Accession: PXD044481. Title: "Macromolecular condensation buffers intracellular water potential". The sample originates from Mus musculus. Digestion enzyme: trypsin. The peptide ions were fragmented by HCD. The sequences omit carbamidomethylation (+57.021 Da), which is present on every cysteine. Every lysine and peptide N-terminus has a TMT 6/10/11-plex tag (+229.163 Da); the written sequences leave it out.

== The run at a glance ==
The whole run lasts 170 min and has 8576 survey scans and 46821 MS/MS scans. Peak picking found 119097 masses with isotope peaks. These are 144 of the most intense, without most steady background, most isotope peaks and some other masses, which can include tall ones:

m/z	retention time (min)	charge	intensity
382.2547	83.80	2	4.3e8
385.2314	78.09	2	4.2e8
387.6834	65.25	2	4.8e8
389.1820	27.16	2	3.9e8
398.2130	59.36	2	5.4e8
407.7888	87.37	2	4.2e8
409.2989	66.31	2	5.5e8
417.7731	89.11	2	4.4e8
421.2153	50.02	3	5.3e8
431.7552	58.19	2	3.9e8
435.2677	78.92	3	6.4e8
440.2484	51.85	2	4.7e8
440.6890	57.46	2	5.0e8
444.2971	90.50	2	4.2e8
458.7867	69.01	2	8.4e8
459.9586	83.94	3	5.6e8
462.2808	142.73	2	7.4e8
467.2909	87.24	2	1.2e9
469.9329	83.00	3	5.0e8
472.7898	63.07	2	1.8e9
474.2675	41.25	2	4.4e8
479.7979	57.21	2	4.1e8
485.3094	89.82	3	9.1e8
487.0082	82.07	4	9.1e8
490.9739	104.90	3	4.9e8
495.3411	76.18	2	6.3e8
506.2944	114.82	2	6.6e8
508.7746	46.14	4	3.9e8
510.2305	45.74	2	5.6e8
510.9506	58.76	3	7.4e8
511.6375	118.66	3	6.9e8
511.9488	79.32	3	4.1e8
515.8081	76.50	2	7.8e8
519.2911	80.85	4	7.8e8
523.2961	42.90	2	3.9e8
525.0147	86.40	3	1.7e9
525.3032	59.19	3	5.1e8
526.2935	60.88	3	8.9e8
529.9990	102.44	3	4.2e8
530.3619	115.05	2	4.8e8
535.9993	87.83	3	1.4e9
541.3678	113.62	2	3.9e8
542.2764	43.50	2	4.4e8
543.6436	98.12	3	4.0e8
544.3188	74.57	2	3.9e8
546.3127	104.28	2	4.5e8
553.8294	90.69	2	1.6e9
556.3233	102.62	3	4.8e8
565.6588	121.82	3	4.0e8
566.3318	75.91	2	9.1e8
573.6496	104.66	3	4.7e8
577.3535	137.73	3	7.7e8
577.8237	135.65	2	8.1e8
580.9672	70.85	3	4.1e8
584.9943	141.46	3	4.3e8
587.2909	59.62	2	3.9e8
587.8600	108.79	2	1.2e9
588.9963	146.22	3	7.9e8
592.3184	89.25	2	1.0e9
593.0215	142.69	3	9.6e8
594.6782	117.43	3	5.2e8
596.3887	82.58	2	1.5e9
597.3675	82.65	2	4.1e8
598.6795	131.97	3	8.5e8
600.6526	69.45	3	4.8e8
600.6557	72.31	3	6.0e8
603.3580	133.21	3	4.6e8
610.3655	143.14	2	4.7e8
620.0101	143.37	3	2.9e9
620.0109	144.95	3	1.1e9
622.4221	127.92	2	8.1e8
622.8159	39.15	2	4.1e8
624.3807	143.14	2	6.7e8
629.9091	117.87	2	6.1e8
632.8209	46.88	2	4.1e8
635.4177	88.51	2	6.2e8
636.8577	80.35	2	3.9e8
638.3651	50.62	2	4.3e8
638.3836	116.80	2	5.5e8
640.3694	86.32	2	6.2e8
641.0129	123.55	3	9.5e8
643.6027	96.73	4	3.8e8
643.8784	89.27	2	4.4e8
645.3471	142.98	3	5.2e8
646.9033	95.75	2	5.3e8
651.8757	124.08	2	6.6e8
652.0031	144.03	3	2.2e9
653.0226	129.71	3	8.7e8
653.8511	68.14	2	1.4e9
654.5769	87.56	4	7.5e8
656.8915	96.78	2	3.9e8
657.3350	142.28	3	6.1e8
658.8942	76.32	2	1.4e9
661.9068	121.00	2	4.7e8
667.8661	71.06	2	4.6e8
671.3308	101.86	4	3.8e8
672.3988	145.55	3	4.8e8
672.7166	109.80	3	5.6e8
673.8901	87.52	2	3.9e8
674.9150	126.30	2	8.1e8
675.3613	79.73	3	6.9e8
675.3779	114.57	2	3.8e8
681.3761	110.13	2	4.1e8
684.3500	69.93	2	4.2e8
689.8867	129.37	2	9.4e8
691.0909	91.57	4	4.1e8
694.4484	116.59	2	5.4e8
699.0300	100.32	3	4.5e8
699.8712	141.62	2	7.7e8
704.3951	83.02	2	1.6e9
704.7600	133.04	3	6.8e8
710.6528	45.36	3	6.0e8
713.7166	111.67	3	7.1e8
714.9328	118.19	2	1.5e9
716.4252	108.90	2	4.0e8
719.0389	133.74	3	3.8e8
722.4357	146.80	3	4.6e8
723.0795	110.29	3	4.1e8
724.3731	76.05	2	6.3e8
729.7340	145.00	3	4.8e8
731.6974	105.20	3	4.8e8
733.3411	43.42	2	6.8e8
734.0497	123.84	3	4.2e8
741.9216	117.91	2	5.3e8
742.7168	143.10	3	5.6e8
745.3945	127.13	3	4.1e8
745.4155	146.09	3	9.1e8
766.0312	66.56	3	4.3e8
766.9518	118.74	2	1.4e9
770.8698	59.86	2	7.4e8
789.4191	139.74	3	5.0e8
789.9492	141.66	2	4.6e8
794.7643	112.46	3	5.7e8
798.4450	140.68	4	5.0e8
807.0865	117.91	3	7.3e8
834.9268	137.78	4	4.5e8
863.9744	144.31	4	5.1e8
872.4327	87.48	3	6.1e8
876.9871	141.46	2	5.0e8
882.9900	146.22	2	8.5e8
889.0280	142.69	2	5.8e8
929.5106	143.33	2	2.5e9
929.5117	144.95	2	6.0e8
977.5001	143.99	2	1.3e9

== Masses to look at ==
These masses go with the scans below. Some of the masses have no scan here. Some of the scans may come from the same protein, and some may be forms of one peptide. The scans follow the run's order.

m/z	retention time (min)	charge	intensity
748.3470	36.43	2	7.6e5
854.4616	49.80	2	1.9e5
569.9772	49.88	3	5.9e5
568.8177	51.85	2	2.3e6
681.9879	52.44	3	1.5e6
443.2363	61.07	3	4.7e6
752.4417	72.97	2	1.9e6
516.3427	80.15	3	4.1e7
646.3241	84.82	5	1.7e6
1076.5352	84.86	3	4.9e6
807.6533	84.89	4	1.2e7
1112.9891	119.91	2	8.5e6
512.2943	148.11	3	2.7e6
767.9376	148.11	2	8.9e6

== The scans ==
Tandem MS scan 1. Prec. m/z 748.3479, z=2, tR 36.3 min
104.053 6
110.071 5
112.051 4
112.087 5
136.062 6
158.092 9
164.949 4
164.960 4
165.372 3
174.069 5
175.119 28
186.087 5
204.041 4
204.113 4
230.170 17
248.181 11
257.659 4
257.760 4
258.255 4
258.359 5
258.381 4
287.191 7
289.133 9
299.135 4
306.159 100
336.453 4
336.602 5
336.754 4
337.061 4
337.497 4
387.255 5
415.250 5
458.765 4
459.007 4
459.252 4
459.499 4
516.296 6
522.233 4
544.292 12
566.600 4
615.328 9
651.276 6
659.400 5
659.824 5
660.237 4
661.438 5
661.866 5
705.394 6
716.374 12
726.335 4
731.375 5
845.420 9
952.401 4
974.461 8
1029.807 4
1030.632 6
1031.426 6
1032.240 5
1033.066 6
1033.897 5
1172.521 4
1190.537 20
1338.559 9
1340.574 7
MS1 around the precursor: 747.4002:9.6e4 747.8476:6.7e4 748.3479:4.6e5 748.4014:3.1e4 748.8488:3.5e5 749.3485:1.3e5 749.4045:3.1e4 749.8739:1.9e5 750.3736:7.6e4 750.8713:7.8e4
Marked peaks:
* 175.119 = y1
* 306.159 = y2
* 522.233 = y4
* 651.276 = y5
* 952.401 = y8
* 287.191 = b1
* 415.250 = b2
* 544.292 = b3
* 615.328 = b4
* 716.374 = b5
* 845.420 = b6
* 974.461 = b7
* 1190.537 = b9
* 158.092 = y1-NH3
* 289.133 = y2-NH3
* 1172.521 = b9-H2O
* 387.255 = a2
* 516.296 = a3
* 104.053 = imm. M
* 112.087 = imm. R-NH3
* 230.170 = tag ion
Call: GQEATEETDMR
Confidence: 99%
Other contenders: none
Protein: Serine/threonine-protein kinase Nek1 (Nek1, P51954)

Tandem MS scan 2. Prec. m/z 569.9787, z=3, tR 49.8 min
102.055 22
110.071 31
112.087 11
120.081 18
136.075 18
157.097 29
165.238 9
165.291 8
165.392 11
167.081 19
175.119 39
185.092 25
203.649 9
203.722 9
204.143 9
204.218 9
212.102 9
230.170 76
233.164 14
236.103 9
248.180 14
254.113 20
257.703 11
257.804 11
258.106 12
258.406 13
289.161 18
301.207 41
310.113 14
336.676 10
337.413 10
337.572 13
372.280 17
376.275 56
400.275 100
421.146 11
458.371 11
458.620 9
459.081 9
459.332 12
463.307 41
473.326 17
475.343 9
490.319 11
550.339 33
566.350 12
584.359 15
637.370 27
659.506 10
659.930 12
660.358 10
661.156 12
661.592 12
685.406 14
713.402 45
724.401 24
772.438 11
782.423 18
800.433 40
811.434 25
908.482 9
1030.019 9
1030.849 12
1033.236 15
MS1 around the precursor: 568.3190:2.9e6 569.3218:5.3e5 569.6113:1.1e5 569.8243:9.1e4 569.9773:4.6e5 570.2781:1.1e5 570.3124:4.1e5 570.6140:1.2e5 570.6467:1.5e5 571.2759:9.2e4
Marked peaks:
* 376.275 = y1
* 463.307 = y2
* 550.339 = y3
* 637.370 = y4
* 724.401 = y5
* 811.434 = y6
* 908.482 = y7
* 301.207 = b1
* 400.275 = b2
* 584.359 = b4
* 713.402 = b5
* 800.433 = b6
* 566.350 = b4-H2O
* 782.423 = b6-H2O
* 372.280 = a2
* 685.406 = a5
* 772.438 = a6
* 157.097 = internal PS-CO
* 167.081 = internal PS-H2O
* 185.092 = internal PS
* 102.055 = imm. E
* 230.170 = tag ion
Call: AVPSESPSSSSSK
Confidence: 99%
Other contenders: none
Protein: General transcription factor IIE subunit 2 (Gtf2e2, Q9D902)

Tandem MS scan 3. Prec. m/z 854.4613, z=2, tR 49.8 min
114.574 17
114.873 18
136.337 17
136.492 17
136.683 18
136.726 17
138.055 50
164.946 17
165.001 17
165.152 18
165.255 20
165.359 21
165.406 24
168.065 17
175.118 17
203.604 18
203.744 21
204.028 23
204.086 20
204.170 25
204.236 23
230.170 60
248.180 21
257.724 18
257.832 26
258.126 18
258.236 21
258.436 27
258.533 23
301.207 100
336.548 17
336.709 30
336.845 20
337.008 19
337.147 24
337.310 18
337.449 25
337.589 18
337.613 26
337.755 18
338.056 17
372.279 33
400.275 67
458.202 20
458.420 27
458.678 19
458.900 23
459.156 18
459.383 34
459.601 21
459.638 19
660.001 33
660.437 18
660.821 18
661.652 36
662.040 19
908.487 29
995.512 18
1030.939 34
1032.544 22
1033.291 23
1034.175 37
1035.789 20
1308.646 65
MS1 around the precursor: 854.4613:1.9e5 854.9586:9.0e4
Same neutral mass as scan 2, in a different charge state and at about the same time. Recurring here: scan 2's b1, b2 and y7.
Marked peaks:
* 908.487 = y7
* 995.512 = y8
* 1308.646 = y11
* 301.207 = b1
* 400.275 = b2
* 372.279 = a2
* 230.170 = tag ion
Call: AVPSESPSSSSSK
Confidence: 90%
Other contenders: none
Protein: General transcription factor IIE subunit 2 (Gtf2e2, Q9D902)

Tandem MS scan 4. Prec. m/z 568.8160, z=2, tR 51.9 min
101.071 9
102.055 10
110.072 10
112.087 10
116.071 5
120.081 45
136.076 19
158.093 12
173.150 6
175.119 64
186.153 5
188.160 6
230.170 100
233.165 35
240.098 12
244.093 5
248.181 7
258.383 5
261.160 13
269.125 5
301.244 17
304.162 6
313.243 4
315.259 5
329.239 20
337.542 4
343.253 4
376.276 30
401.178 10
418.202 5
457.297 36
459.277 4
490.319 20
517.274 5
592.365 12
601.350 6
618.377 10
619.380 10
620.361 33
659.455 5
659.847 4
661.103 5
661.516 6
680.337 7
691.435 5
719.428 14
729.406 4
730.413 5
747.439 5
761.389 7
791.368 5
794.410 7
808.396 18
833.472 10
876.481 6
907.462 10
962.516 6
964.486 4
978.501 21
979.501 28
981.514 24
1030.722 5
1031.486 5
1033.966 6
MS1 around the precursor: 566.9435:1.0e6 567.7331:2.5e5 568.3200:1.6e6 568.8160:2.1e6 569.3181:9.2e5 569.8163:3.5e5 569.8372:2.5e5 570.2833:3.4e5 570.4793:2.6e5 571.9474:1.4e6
Marked peaks:
* 175.119 = y1
* 304.162 = y2
* 418.202 = y3
* 517.274 = y4
* 680.337 = y5
* 808.396 = y6
* 329.239 = b1
* 457.297 = b2
* 620.361 = b3
* 719.428 = b4
* 833.472 = b5
* 962.516 = b6
* 158.093 = y1-NH3
* 401.178 = y3-NH3
* 791.368 = y6-NH3
* 301.244 = a1
* 592.365 = a3
* 691.435 = a4
* 101.071 = imm. Q
* 102.055 = imm. E
* 112.087 = imm. R-NH3
* 136.076 = imm. Y
* 230.170 = tag ion
Call: VQYVNER
Confidence: 99%
Other contenders: none
Protein: Heterogeneous nuclear ribonucleoproteins C1/C2 (Hnrnpc, Q9Z204)

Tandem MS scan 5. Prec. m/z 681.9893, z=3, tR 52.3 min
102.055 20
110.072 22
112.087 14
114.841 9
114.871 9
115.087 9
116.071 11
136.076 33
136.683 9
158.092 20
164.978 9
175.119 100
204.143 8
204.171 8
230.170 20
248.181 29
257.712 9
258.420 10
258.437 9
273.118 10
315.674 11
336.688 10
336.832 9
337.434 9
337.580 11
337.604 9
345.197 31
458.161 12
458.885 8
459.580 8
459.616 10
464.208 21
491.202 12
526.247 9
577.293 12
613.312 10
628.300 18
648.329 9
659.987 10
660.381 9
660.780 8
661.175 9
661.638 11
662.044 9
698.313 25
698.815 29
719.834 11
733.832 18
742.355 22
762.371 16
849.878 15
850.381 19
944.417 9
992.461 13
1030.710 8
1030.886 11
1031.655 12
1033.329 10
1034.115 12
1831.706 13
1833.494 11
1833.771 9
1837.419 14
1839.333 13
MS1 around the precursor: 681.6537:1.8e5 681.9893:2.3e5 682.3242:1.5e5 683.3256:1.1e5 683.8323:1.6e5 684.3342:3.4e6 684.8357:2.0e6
Marked peaks:
* 175.119 = y1
* 464.208 = y4
* 577.293 = y5
* 648.329 = y6
* 762.371 = y7
* 992.461 = y9
* 849.878 = y14 2+
* 345.197 = b1
* 315.674 = b3 2+
* 526.247 = b6 2+
* 698.313 = b9 2+
* 733.832 = b10 2+
* 158.092 = y1-NH3
* 273.118 = y2-NH3
* 613.312 = b3-NH3
* 742.355 = b4-NH3
* 102.055 = imm. E
* 112.087 = imm. R-NH3
* 136.076 = imm. Y
* 230.170 = tag ion
* 698.815 = b9 2+ isotope
* 850.381 = y14 2+ isotope
Call: DEREYETENAISSDR with an M+1 precursor
Confidence: 99%
Other contenders: none
Protein: Serine/threonine-protein kinase Nek1 (Nek1, P51954)

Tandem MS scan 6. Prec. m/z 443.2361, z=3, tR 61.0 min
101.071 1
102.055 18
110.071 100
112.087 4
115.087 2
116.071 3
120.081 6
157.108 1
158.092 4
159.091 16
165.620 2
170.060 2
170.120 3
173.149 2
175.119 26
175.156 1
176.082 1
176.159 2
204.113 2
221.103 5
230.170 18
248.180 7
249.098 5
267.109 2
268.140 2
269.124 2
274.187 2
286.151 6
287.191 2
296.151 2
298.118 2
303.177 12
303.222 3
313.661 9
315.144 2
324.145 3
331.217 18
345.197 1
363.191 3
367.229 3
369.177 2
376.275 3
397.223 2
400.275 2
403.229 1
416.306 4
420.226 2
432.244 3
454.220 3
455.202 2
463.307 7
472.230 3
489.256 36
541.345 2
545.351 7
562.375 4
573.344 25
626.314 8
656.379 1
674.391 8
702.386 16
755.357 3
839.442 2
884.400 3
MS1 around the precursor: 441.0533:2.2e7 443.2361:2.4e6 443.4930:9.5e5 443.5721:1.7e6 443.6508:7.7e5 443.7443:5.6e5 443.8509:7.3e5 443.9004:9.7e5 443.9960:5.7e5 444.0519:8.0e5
Marked peaks:
* 175.119 = y1
* 303.177 = y2
* 489.256 = y3
* 626.314 = y4
* 313.661 = y4 2+
* 755.357 = y5
* 884.400 = y6
* 331.217 = b1
* 573.344 = b3
* 702.386 = b4
* 839.442 = b5
* 420.226 = b5 2+
* 157.108 = y1-H2O
* 158.092 = y1-NH3
* 286.151 = y2-NH3
* 472.230 = y3-NH3
* 369.177 = y5-H2O 2+
* 303.222 = a1
* 416.306 = a2
* 545.351 = a3
* 674.391 = a4
* 249.098 = internal EH-H2O
* 267.109 = internal EH
* 296.151 = internal HW-CO
* 315.144 = internal WQ
* 324.145 = internal HW
* 101.071 = imm. Q
* 102.055 = imm. E
* 110.071 = imm. H
* 112.087 = imm. R-NH3
* 159.091 = imm. W
* 230.170 = tag ion
Call: TLEEHWQR
Confidence: 99%
Other contenders: none
Protein: Ecotropic viral integration site 5 protein (Evi5, P97366)

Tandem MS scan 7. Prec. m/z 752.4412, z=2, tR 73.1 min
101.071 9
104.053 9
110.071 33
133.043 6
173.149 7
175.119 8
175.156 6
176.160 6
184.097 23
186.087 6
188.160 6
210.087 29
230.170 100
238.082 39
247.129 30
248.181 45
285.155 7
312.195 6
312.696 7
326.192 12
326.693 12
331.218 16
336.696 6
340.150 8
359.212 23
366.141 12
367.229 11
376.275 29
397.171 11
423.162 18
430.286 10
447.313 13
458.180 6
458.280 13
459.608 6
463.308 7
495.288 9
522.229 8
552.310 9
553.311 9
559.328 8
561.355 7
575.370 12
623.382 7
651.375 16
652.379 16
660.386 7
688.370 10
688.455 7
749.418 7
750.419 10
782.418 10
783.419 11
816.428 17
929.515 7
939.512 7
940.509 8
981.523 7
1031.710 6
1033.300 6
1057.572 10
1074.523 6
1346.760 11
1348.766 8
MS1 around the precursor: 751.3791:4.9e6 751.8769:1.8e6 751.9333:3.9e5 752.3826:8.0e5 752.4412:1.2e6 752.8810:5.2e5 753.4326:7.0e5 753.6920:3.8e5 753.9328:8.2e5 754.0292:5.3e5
Marked peaks:
* 376.275 = y1
* 447.313 = y2
* 575.370 = y3
* 688.455 = y4
* 359.212 = b1
* 458.280 = b2
* 559.328 = b3
* 688.370 = b4
* 816.428 = b5
* 929.515 = b6
* 1057.572 = b7
* 331.218 = a1
* 430.286 = a2
* 101.071 = imm. Q
* 230.170 = tag ion
Call: EVTEQLQAK
Confidence: 90%
Other contenders: ETVEQLQAK, 5%
Protein: Protein FAM76A (Fam76a, Q922G2)

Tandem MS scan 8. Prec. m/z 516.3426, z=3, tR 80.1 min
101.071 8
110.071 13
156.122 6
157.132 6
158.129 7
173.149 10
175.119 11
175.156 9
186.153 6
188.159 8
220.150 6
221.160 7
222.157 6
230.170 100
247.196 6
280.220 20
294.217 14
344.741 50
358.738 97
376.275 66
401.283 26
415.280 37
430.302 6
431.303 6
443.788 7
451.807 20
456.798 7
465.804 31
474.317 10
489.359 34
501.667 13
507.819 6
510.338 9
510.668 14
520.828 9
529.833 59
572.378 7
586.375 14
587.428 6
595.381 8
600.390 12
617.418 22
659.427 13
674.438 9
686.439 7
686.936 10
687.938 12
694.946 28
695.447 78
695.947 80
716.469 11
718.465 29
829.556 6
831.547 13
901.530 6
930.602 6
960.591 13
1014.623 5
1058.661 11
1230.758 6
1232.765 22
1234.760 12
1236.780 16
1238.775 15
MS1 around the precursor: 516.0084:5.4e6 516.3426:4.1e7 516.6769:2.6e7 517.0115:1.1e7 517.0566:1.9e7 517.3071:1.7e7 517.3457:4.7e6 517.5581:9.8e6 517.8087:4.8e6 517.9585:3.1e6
Marked peaks:
* 376.275 = y1
* 489.359 = y2
* 617.418 = y3
* 718.465 = y4
* 831.547 = y5
* 960.591 = y6
* 587.428 = b1
* 294.217 = b1 2+
* 716.469 = b2
* 358.738 = b2 2+
* 829.556 = b3
* 415.280 = b3 2+
* 930.602 = b4
* 465.804 = b4 2+
* 1058.661 = b5
* 529.833 = b5 2+
* 586.375 = b6 2+
* 600.390 = y3-NH3
* 456.798 = b4-H2O 2+
* 520.828 = b5-H2O 2+
* 510.338 = parent-H2O 3+
* 510.668 = parent-NH3 3+
* 101.071 = imm. Q
* 230.170 = tag ion
Call: KELTQIK
Confidence: 99%
Other contenders: none
Protein: Heterogeneous nuclear ribonucleoproteins C1/C2 (Hnrnpc, Q9Z204) (or a close relative)

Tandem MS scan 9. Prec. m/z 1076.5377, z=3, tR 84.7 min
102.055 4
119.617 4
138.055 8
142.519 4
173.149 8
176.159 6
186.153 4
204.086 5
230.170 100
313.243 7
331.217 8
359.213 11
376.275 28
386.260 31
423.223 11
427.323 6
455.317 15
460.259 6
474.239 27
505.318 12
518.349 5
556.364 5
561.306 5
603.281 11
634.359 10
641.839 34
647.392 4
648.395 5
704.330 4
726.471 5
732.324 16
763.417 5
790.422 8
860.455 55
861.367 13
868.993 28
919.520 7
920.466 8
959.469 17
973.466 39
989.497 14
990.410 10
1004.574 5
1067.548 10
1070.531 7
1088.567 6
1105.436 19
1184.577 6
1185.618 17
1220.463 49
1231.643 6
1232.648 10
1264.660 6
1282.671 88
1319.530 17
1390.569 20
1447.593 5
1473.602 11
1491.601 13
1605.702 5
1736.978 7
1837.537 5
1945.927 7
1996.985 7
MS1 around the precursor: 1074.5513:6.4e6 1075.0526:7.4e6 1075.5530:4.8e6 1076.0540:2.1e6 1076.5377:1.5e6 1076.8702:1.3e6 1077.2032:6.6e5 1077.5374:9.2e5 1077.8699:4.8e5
Marked peaks:
* 376.275 = y1
* 505.318 = y2
* 634.359 = y3
* 860.455 = y5
* 989.497 = y6
* 1088.567 = y7
* 1185.618 = y8
* 1282.671 = y9
* 641.839 = y9 2+
* 1736.978 = y11
* 868.993 = y11 2+
* 919.520 = y12 2+
* 1004.574 = y14 2+
* 359.213 = b1
* 474.239 = b2
* 603.281 = b3
* 732.324 = b4
* 861.367 = b5
* 990.410 = b6
* 1105.436 = b7
* 1220.463 = b8
* 1319.530 = b9
* 1390.569 = b10
* 1945.927 = b13
* 973.466 = b13 2+
* 1184.577 = b17 2+
* 1264.660 = y9-H2O
* 1473.602 = b11-H2O
* 331.217 = a1
* 704.330 = a4
* 423.223 = internal PPVE
* 427.323 = internal PK-CO
* 455.317 = internal PK
* 556.364 = internal TPK
* 102.055 = imm. E
* 230.170 = tag ion
Call: EDEEEEDDVATPKPPVEPEEEK
Confidence: 99%
Other contenders: none
Protein: Cytoplasmic dynein 1 intermediate chain 2 (Dync1i2, O88487)

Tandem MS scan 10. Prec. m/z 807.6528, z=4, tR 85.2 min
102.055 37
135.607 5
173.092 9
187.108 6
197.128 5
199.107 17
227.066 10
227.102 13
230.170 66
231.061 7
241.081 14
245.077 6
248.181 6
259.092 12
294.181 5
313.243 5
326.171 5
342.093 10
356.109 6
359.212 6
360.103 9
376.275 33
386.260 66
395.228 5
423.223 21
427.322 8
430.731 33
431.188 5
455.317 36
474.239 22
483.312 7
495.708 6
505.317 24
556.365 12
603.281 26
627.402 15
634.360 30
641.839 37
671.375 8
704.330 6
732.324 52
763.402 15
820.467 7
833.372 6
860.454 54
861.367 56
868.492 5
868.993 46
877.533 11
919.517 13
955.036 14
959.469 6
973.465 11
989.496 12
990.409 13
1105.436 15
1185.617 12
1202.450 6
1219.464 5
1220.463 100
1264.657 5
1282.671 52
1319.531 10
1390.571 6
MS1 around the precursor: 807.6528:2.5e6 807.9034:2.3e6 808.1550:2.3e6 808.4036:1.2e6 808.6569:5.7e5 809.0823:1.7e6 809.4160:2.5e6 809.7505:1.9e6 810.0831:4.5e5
Same neutral mass as scan 9, at another charge. Shared peaks include scan 9's y3, y5, y6, y8, y9, y9 2+, y11 2+ and y12 2+.
Marked peaks:
* 376.275 = y1
* 505.317 = y2
* 634.360 = y3
* 763.402 = y4
* 860.454 = y5
* 430.731 = y5 2+
* 989.496 = y6
* 1185.617 = y8
* 1282.671 = y9
* 641.839 = y9 2+
* 820.467 = y10 2+
* 868.993 = y11 2+
* 919.517 = y12 2+
* 955.036 = y13 2+
* 359.212 = b1
* 474.239 = b2
* 603.281 = b3
* 732.324 = b4
* 861.367 = b5
* 990.409 = b6
* 1105.436 = b7
* 1220.463 = b8
* 1319.531 = b9
* 1390.571 = b10
* 973.465 = b13 2+
* 1264.657 = y9-H2O
* 1202.450 = b8-H2O
* 704.330 = a4
* 833.372 = a5
* 173.092 = internal AT
* 197.128 = internal PV
* 199.107 = internal TP
* 227.066 = internal DE-H2O
* 227.102 = internal EP
* 231.061 = internal DD
* 241.081 = internal EE-H2O
* 245.077 = internal DE
* 259.092 = internal EE
* 294.181 = internal PPV
* 326.171 = internal PVE
* 342.093 = internal EDD-H2O
* 360.103 = internal EDD
* 423.223 = internal PPVE
* 427.322 = internal PK-CO
* 455.317 = internal PK
* 556.365 = internal TPK
* 627.402 = internal ATPK
* 877.533 = internal PKPPVE
* 102.055 = imm. E
* 230.170 = tag ion
Call: EDEEEEDDVATPKPPVEPEEEK
Confidence: 99%
Other contenders: none
Protein: Cytoplasmic dynein 1 intermediate chain 2 (Dync1i2, O88487)

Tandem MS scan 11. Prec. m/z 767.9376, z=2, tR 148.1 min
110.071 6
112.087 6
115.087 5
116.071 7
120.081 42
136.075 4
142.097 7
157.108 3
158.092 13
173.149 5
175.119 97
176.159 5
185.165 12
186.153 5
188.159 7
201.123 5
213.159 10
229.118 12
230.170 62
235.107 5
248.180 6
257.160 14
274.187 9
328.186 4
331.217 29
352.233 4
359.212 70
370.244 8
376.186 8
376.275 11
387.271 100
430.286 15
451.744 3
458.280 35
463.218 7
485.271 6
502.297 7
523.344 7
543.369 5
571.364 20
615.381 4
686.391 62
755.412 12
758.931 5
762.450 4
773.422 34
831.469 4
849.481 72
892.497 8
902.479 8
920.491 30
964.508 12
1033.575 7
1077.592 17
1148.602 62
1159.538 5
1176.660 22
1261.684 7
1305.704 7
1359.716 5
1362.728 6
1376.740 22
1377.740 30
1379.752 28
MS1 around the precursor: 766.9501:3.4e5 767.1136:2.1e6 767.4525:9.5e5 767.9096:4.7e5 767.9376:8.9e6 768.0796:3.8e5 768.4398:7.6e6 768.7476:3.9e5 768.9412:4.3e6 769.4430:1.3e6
Marked peaks:
* 175.119 = y1
* 274.187 = y2
* 387.271 = y3
* 502.297 = y4
* 615.381 = y5
* 762.450 = y6
* 849.481 = y7
* 964.508 = y8
* 1077.592 = y9
* 1176.660 = y10
* 359.212 = b1
* 458.280 = b2
* 571.364 = b3
* 686.391 = b4
* 773.422 = b5
* 920.491 = b6
* 1033.575 = b7
* 1148.602 = b8
* 1261.684 = b9
* 157.108 = y1-H2O
* 158.092 = y1-NH3
* 257.160 = y2-NH3
* 370.244 = y3-NH3
* 485.271 = y4-NH3
* 831.469 = y7-H2O
* 755.412 = b5-H2O
* 902.479 = b6-H2O
* 331.217 = a1
* 430.286 = a2
* 543.369 = a3
* 892.497 = a6
* 758.931 = parent-H2O 2+
* 185.165 = internal VL-CO
* 201.123 = internal LD-CO
* 213.159 = internal VL
* 229.118 = internal LD
* 235.107 = internal SF
* 328.186 = internal VLD
* 376.186 = internal FLD
* 463.218 = internal LDSF
* 112.087 = imm. R-NH3
* 120.081 = imm. F
* 230.170 = tag ion
Call: EVLDSFLDLVR
Confidence: 99%
Other contenders: none
Protein: Amino acid transporter (Slc1a5, Q5U647)

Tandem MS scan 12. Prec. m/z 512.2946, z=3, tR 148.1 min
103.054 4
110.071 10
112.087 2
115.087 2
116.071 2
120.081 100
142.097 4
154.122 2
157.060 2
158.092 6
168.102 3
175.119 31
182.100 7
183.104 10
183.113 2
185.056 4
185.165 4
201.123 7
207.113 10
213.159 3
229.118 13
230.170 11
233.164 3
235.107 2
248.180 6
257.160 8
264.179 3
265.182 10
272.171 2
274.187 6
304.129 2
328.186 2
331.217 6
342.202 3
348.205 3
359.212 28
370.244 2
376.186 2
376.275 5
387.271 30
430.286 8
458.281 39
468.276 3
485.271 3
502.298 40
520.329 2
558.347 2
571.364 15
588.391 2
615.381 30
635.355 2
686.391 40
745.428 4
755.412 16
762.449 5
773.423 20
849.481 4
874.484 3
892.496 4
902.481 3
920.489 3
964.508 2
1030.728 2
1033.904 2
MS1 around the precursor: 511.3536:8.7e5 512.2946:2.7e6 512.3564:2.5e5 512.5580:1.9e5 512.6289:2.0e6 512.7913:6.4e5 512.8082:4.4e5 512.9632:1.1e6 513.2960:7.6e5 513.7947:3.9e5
The same neutral mass as scan 11, in a different charge state and at about the same time. Shared peaks include scan 11's y1, y2, y3, y4, y5, y6, y7 and y8.
Marked peaks:
* 175.119 = y1
* 274.187 = y2
* 387.271 = y3
* 502.298 = y4
* 615.381 = y5
* 762.449 = y6
* 849.481 = y7
* 964.508 = y8
* 359.212 = b1
* 458.281 = b2
* 571.364 = b3
* 686.391 = b4
* 773.423 = b5
* 920.489 = b6
* 158.092 = y1-NH3
* 257.160 = y2-NH3
* 370.244 = y3-NH3
* 485.271 = y4-NH3
* 745.428 = y6-NH3
* 755.412 = b5-H2O
* 902.481 = b6-H2O
* 331.217 = a1
* 430.286 = a2
* 892.496 = a6
* 185.165 = internal VL-CO
* 201.123 = internal LD-CO
* 207.113 = internal SF-CO
* 213.159 = internal VL
* 229.118 = internal LD
* 235.107 = internal SF
* 328.186 = internal VLD
* 342.202 = internal LDL
* 376.186 = internal FLD
* 112.087 = imm. R-NH3
* 120.081 = imm. F
* 230.170 = tag ion
Call: EVLDSFLDLVR
Confidence: 99%
Other contenders: none
Protein: Amino acid transporter (Slc1a5, Q5U647)

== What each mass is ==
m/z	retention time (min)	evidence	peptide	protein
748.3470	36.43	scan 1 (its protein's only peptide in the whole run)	GQEATEETDMR	Nek1 (rests on one peptide)
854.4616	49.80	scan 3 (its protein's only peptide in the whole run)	AVPSESPSSSSSK	Gtf2e2 (rests on one peptide)
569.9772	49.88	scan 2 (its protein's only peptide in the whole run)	AVPSESPSSSSSK	Gtf2e2 (rests on one peptide)
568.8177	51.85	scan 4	VQYVNER	Hnrnpc
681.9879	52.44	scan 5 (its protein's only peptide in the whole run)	DEREYETENAISSDR with an M+1 precursor	Nek1 (rests on one peptide)
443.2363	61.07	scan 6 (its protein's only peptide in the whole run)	TLEEHWQR	Evi5 (rests on one peptide)
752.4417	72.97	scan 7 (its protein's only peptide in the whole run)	EVTEQLQAK	Fam76a (rests on one peptide)
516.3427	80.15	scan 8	KELTQIK	Hnrnpc (or a close relative)
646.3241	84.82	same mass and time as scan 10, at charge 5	EDEEEEDDVATPKPPVEPEEEK	Dync1i2
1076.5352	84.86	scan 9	EDEEEEDDVATPKPPVEPEEEK	Dync1i2
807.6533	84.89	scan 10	EDEEEEDDVATPKPPVEPEEEK	Dync1i2
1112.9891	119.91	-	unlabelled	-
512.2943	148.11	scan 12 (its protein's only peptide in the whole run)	EVLDSFLDLVR	Slc1a5 (rests on one peptide)
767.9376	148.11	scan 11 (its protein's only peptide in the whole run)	EVLDSFLDLVR	Slc1a5 (rests on one peptide)

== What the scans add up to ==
- Scans 1 and 5: 2 peptides of Serine/threonine-protein kinase Nek1 (Nek1, P51954). These scans cover residues 546-556 and 695-709 of its 1203 residues.
- Scans 4 and 8: 2 peptides of Heterogeneous nuclear ribonucleoproteins C1/C2 (Hnrnpc, Q9Z204). These scans cover residues 55-61 and 199-205 of its 313 residues. 1 of the peptides could also come from a close relative.